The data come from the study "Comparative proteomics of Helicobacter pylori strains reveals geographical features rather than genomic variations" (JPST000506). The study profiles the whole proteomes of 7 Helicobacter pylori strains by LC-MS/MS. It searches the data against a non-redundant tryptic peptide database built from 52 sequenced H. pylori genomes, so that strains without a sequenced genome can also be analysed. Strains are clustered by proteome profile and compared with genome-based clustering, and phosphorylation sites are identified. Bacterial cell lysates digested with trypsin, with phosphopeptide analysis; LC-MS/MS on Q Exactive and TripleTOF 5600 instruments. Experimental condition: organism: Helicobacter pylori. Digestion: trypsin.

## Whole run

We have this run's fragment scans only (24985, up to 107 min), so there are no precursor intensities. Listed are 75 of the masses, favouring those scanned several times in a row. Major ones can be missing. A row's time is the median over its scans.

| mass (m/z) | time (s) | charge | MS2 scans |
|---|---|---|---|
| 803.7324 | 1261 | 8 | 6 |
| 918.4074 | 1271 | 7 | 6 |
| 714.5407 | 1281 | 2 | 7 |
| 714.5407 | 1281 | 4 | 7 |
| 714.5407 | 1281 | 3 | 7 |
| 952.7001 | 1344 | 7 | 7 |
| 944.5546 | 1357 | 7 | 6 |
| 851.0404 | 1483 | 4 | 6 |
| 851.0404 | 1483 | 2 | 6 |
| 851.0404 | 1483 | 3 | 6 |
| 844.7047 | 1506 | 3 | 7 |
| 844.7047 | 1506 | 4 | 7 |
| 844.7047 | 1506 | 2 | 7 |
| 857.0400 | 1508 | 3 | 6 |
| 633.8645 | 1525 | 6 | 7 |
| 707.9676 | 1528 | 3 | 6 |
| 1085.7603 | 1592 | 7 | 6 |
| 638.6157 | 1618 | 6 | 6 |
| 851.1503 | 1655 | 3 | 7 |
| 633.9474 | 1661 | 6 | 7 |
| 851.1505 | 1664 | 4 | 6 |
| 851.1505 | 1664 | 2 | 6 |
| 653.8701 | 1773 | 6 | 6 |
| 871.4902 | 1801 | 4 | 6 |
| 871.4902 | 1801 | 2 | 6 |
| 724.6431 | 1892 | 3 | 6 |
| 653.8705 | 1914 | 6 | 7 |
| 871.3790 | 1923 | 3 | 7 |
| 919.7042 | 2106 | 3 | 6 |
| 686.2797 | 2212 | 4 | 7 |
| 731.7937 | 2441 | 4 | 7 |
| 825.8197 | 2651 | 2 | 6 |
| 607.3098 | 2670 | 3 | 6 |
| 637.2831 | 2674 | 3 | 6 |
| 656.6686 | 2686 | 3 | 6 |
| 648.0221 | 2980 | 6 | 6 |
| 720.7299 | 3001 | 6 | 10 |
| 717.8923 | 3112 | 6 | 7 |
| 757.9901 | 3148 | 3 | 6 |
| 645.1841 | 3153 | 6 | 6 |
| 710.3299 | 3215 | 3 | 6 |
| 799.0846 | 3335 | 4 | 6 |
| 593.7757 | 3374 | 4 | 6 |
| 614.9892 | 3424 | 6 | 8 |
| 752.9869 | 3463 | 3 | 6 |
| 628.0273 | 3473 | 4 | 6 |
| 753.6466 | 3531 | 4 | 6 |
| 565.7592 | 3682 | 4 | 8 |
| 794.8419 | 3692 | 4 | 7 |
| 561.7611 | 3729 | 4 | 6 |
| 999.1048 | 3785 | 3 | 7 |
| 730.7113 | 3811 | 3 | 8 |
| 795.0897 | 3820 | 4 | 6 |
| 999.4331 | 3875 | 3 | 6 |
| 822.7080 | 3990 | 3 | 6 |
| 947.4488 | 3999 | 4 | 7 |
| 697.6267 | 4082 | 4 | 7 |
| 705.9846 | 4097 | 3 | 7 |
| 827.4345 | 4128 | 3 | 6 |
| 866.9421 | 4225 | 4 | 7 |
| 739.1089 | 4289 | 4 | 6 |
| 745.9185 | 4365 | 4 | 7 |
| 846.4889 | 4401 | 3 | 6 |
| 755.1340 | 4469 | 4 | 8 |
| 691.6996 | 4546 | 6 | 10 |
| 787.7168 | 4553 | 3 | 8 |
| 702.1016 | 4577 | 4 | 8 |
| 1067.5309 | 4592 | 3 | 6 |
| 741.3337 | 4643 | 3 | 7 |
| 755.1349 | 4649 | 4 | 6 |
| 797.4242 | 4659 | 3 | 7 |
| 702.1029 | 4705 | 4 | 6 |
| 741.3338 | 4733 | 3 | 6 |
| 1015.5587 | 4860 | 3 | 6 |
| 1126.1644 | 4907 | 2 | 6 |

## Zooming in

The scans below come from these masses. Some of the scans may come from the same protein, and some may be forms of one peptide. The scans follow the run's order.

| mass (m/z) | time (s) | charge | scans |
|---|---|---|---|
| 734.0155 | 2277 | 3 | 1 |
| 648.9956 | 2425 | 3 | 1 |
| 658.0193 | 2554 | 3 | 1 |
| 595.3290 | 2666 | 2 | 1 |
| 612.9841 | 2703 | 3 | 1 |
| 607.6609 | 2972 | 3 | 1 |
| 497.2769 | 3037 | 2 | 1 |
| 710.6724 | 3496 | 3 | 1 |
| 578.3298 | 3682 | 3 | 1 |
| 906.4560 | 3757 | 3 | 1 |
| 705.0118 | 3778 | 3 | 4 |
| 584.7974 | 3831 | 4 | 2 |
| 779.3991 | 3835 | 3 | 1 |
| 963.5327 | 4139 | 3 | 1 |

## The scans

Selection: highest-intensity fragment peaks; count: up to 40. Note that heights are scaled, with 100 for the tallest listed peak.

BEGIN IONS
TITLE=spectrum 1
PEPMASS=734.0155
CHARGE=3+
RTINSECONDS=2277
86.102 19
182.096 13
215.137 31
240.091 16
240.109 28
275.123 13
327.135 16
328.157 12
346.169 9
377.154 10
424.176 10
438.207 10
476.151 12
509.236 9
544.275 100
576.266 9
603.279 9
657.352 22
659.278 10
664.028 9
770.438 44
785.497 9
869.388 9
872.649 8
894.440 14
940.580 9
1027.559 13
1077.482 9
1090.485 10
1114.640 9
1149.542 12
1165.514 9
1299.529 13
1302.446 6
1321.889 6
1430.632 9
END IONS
ID: NPDSNENPYNTAIIIDPQGK (confidence 0.60) / something unlisted (confidence 0.40)
Fragment ions: 544.275 = y5; 657.352 = y6; 770.438 = y7; 327.135 = b3; 1430.632 = b13; 1299.529 = b12-18

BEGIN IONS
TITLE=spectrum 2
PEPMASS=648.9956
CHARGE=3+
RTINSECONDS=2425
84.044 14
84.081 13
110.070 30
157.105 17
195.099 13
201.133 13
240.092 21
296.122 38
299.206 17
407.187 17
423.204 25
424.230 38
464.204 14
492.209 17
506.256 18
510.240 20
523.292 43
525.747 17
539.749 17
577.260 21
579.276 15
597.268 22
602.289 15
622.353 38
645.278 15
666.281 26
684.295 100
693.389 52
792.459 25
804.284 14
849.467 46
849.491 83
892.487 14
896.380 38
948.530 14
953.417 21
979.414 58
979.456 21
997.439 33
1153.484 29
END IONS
ID: HGDISSSPDTVGVAVVNYK (confidence 0.99)
Fragment ions: 424.230 = y3; 523.292 = y4; 622.353 = y5; 693.389 = y6; 792.459 = y7; 849.491 = y8; 948.530 = y9; 423.204 = b4; 510.240 = b5; 597.268 = b6; 684.295 = b7; 896.380 = b9; 997.439 = b10; 1153.484 = b12; 577.260 = b12^2; 407.187 = y3-17; 506.256 = y4-17; 492.209 = b5-18; 579.276 = b6-18; 666.281 = b7-18; 979.414 = b10-18; 539.749 = b11-18^2; 84.081 = imm K-17; 110.070 = imm H

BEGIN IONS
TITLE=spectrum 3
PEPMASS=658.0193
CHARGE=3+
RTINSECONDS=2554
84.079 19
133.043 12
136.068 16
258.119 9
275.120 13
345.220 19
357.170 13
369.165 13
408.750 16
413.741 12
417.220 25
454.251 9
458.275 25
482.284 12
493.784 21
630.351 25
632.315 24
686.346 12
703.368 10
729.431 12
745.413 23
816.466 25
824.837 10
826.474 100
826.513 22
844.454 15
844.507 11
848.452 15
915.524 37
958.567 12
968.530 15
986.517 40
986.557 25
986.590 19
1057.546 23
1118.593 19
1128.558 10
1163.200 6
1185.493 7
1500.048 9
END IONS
ID: FTRPSVGVAAC(+57.02)PVGDLPTK (confidence 0.90)
Fragment ions: 345.220 = y3; 630.351 = y6; 729.431 = y7; 826.474 = y8; 413.741 = y8^2; 986.517 = y9; 1057.546 = y10; 1128.558 = y11; 745.413 = b7; 844.454 = b8; 915.524 = b9; 458.275 = b9^2; 986.557 = b10; 493.784 = b10^2; 968.530 = b10-18; 958.567 = a10; 357.170 = internal-C(+57.02)PV; 133.043 = imm C(cam)

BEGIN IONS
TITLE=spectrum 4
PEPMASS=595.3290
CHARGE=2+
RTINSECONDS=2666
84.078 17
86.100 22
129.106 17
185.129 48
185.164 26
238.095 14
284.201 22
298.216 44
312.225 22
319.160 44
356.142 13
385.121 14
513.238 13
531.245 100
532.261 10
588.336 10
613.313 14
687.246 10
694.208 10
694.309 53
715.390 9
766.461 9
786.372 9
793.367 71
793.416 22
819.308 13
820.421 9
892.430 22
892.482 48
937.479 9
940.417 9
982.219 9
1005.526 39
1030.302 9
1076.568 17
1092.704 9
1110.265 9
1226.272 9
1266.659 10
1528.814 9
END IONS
ID: IALVVYPDGDK (confidence 0.99)
Fragment ions: 319.160 = y3; 531.245 = y5; 694.309 = y6; 793.367 = y7; 892.430 = y8; 1005.526 = y9; 1076.568 = y10; 185.129 = b2; 298.216 = b3; 129.106 = y1-18; 513.238 = y5-18; 284.201 = internal-ALV; 312.225 = internal-LVV; 84.078 = imm K-17

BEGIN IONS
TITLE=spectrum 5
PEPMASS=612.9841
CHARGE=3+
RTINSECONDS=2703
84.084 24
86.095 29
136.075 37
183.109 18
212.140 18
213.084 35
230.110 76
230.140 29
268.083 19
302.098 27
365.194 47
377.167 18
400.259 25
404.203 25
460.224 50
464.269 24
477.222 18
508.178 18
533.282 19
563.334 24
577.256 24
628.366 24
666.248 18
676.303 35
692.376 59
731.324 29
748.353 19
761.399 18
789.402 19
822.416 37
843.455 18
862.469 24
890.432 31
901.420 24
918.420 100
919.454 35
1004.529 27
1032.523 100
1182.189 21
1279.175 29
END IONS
ID: IIDRFESNGLEVVAM(+15.99)K (confidence 0.90)
Fragment ions: 365.194 = y3; 464.269 = y4; 563.334 = y5; 692.376 = y6; 862.469 = y8; 748.353 = y13^2; 1032.523 = b9; 400.259 = y4-64; 628.366 = b5-17; 843.455 = b7-18; 1004.529 = a9; 84.084 = imm K-17; 86.095 = imm L/I

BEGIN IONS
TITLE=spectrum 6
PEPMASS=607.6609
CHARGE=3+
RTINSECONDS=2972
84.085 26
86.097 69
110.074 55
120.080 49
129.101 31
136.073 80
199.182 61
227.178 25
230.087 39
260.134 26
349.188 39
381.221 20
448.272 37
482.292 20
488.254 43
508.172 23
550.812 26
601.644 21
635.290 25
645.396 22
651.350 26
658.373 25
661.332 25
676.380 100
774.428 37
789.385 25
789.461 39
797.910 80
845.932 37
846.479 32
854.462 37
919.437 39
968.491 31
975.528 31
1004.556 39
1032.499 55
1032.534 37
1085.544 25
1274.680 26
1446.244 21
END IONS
ID: IIDRFESNGLEVVAMK (confidence 0.99)
Fragment ions: 349.188 = y3; 448.272 = y4; 676.380 = y6; 789.461 = y7; 846.479 = y8; 797.910 = y14^2; 854.462 = y15^2; 227.178 = b2; 645.396 = b5; 774.428 = b6; 975.528 = b8; 488.254 = b8^2; 1032.499 = b9; 1274.680 = b11; 129.101 = y1-18; 658.373 = y6-18; 789.385 = y14-17^2; 845.932 = y15-17^2; 199.182 = a2; 601.644 = prec-18^3; 84.085 = imm K-17; 86.097 = imm L/I; 120.080 = imm F

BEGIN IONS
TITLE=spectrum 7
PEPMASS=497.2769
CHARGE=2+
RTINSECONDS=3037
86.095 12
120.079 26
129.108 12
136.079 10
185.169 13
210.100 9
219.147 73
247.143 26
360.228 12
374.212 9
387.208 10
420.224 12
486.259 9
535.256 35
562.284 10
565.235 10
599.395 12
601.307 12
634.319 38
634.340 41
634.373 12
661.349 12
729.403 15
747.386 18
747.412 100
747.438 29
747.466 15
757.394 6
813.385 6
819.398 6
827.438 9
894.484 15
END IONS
ID: VFLVDC(+57.02)LK (confidence 0.99)
Fragment ions: 420.224 = y3; 535.256 = y4; 634.319 = y5; 747.412 = y6; 374.212 = y6^2; 894.484 = y7; 247.143 = b2; 360.228 = b3; 729.403 = y6-18; 219.147 = a2; 86.095 = imm L/I; 120.079 = imm F

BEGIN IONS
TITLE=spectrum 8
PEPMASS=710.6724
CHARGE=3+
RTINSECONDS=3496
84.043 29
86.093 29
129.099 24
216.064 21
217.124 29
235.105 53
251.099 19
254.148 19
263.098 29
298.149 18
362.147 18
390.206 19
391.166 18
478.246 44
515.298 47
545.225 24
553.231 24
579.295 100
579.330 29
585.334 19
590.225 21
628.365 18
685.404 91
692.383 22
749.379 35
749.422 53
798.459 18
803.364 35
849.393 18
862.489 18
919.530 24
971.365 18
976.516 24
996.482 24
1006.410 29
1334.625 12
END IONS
ID: DFQAQTEGEFGGLGITVGM(+15.99)R with an M+1 precursor (confidence 0.90) / DFQAQ(+0.98)TEGEFGGLGITVGM(+15.99)R (confidence 0.05)
Fragment ions, assuming the first: 478.246 = y4; 579.295 = y5; 692.383 = y6; 749.379 = y7; 862.489 = y8; 919.530 = y9; 976.516 = y10; 263.098 = b2; 391.166 = b3; 1006.410 = b9; 362.147 = y3-17; 515.298 = y5-64; 685.404 = y7-64; 235.105 = a2; 84.043 = imm E-18

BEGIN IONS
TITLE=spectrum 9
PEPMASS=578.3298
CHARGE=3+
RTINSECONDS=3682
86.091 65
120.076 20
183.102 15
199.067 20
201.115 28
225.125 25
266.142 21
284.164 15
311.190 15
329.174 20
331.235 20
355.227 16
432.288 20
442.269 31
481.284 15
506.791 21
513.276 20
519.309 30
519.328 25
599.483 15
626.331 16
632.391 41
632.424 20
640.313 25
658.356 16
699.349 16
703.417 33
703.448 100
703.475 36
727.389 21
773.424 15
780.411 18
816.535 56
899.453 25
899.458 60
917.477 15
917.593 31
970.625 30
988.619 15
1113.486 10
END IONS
ID: IQSLSESATIAISTLAK (confidence 0.99)
Fragment ions: 331.235 = y3; 432.288 = y4; 519.309 = y5; 632.391 = y6; 703.448 = y7; 816.535 = y8; 917.593 = y9; 988.619 = y10; 329.174 = b3; 442.269 = b4; 658.356 = b6; 917.477 = b9; 970.625 = y10-18; 225.125 = b2-17; 640.313 = b6-18; 727.389 = b7-18; 899.453 = b9-18

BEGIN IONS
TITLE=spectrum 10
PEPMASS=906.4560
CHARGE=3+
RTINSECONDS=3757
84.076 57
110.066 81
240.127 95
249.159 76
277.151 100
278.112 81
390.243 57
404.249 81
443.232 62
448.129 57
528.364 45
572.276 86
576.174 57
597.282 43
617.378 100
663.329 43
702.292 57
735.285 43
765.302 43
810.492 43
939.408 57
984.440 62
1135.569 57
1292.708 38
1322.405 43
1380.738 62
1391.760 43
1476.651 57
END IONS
ID: YILSEC(+57.02)M(+15.99)ASVGVVGNEDFINVSIGK (confidence 0.90)
Fragment ions: 404.249 = y4; 617.378 = y6; 1292.708 = y12; 1391.760 = y13; 277.151 = b2; 390.243 = b3; 984.440 = b8; 249.159 = a2

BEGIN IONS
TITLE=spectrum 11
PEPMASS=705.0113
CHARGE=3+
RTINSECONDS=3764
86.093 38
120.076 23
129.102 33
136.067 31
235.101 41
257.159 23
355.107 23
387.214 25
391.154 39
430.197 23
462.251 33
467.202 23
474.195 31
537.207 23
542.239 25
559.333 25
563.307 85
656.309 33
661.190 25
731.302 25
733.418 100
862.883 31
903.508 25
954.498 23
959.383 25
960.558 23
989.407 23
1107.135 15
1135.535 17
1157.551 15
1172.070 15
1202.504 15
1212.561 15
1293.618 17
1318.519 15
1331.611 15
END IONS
ID: DFQAQTEGEFGGLGITVGMR (confidence 0.90)
Fragment ions: 462.251 = y4; 563.307 = y5; 733.418 = y7; 903.508 = y9; 960.558 = y10; 1293.618 = y13; 391.154 = b3; 989.407 = b9-17; 235.101 = a2; 430.197 = internal-AQTE

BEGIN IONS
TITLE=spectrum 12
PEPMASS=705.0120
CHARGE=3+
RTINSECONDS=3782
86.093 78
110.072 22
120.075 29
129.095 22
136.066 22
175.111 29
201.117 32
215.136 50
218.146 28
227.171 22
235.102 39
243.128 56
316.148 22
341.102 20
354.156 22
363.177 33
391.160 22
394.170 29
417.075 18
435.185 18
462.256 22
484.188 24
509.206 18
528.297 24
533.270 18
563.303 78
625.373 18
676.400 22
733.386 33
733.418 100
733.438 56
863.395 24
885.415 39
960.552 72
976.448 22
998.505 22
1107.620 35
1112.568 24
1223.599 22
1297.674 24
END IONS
Same precursor as scan 11 and at about the same time. Recurring here: scan 11's b3, y4, y5, y7 and y10.
ID: DFQAQTEGEFGGLGITVGMR (confidence 0.90)
Fragment ions: 363.177 = y3; 462.256 = y4; 563.303 = y5; 676.400 = y6; 733.418 = y7; 960.552 = y10; 1107.620 = y11; 391.160 = b3; 235.102 = a2

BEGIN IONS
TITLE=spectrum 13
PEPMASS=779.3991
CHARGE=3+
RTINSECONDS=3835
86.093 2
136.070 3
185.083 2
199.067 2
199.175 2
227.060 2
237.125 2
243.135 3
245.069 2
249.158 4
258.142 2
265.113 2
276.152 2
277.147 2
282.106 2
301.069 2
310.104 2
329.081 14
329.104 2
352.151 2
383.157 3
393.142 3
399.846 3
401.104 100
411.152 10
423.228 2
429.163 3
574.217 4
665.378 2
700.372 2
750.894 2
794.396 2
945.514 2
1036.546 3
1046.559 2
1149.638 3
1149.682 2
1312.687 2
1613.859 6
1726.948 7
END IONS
ID: EDTTYIITSYLNKEELFEK (confidence 0.99)
Fragment ions: 276.152 = y2; 423.228 = y3; 794.396 = y6; 1036.546 = y8; 1149.638 = y9; 1312.687 = y10; 700.372 = y11^2; 750.894 = y12^2; 1613.859 = y13; 1726.948 = y14; 945.514 = y15^2; 1046.559 = y17^2; 258.142 = y2-18; 429.163 = b4-18; 352.151 = internal-TSY

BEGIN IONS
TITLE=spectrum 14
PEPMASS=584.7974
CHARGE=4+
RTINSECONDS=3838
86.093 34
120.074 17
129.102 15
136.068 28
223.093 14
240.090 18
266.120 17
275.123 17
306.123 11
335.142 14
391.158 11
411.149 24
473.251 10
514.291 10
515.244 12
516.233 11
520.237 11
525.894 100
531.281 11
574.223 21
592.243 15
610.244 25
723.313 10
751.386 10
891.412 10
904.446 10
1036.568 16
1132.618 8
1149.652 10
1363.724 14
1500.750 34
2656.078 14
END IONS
ID: EDTTYIITSYLNKEELFEK (confidence 0.90)
Fragment ions: 1036.568 = y8; 1149.652 = y9; 1500.750 = y12; 610.244 = b5; 723.313 = b6; 129.102 = y1-18; 904.446 = y7-18; 1132.618 = y9-17; 592.243 = b5-18

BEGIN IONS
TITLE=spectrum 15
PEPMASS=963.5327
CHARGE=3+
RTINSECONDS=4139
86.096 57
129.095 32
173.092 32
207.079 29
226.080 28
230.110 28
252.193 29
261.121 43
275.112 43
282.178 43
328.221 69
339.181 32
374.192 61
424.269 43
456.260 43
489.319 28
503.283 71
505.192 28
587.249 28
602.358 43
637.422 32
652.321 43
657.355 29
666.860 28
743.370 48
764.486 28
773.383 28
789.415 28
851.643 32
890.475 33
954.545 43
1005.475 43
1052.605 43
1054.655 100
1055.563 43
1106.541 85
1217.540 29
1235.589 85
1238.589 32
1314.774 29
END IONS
ID: VVTLIGKDEVPYLILETDC(+57.02)QVGDIAK (confidence 0.90)
Fragment ions: 503.283 = y5; 602.358 = y6; 890.475 = y8; 1005.475 = y9; 1106.541 = y10; 1235.589 = y11; 1238.589 = y22^2; 1054.655 = b10; 1314.774 = b12; 1217.540 = y11-18; 282.178 = b3-18; 86.096 = imm L/I

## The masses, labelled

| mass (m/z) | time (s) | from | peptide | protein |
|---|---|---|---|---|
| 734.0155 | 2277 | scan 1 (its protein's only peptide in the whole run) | NPDSNENPYNTAIIIDPQGK (uncertain) | amiF, if the peptide is right (rests on one peptide) |
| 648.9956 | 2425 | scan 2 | HGDISSSPDTVGVAVVNYK | amiE |
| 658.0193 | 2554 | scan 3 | FTRPSVGVAAC(+57.02)PVGDLPTK | amiE |
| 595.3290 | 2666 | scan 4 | IALVVYPDGDK | rplB |
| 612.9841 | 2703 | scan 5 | IIDRFESNGLEVVAM(+15.99)K | ndk |
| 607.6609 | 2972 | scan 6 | IIDRFESNGLEVVAMK | ndk |
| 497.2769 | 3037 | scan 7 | VFLVDC(+57.02)LK | porG |
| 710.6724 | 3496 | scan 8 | DFQAQTEGEFGGLGITVGM(+15.99)R with an M+1 precursor | Carboxyl-terminal protease (A0A6F8E842) |
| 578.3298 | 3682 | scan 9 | IQSLSESATIAISTLAK | Aminotransferase (A0AAW8XHL7) |
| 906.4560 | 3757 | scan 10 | YILSEC(+57.02)M(+15.99)ASVGVVGNEDFINVSIGK | rplB |
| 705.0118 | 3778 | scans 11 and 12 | DFQAQTEGEFGGLGITVGMR | Carboxyl-terminal protease (A0A6F8E842) |
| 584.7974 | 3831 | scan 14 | EDTTYIITSYLNKEELFEK | porG |
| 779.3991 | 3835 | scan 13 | EDTTYIITSYLNKEELFEK | porG |
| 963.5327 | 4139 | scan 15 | VVTLIGKDEVPYLILETDC(+57.02)QVGDIAK | Uncharacterized protein (A0AAE7TRD6) |

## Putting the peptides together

- Scans 2 and 3: 2 peptides of Aliphatic amidase (amiE, Q9ZME1). These scans cover residues 3-21 and 321-339 of its 339 residues.
- Scans 4 and 10: 2 peptides of Large ribosomal subunit protein uL2 (rplB, P56030). These scans cover residues 91-101 and 184-208 of its 276 residues.
- Scans 7, 13 and 14: 2 peptides of Pyruvate flavodoxin oxidoreductase subunit gamma (porG, A0A1Q4N5G2). These scans cover residues 89-107 and 116-123 of its 186 residues.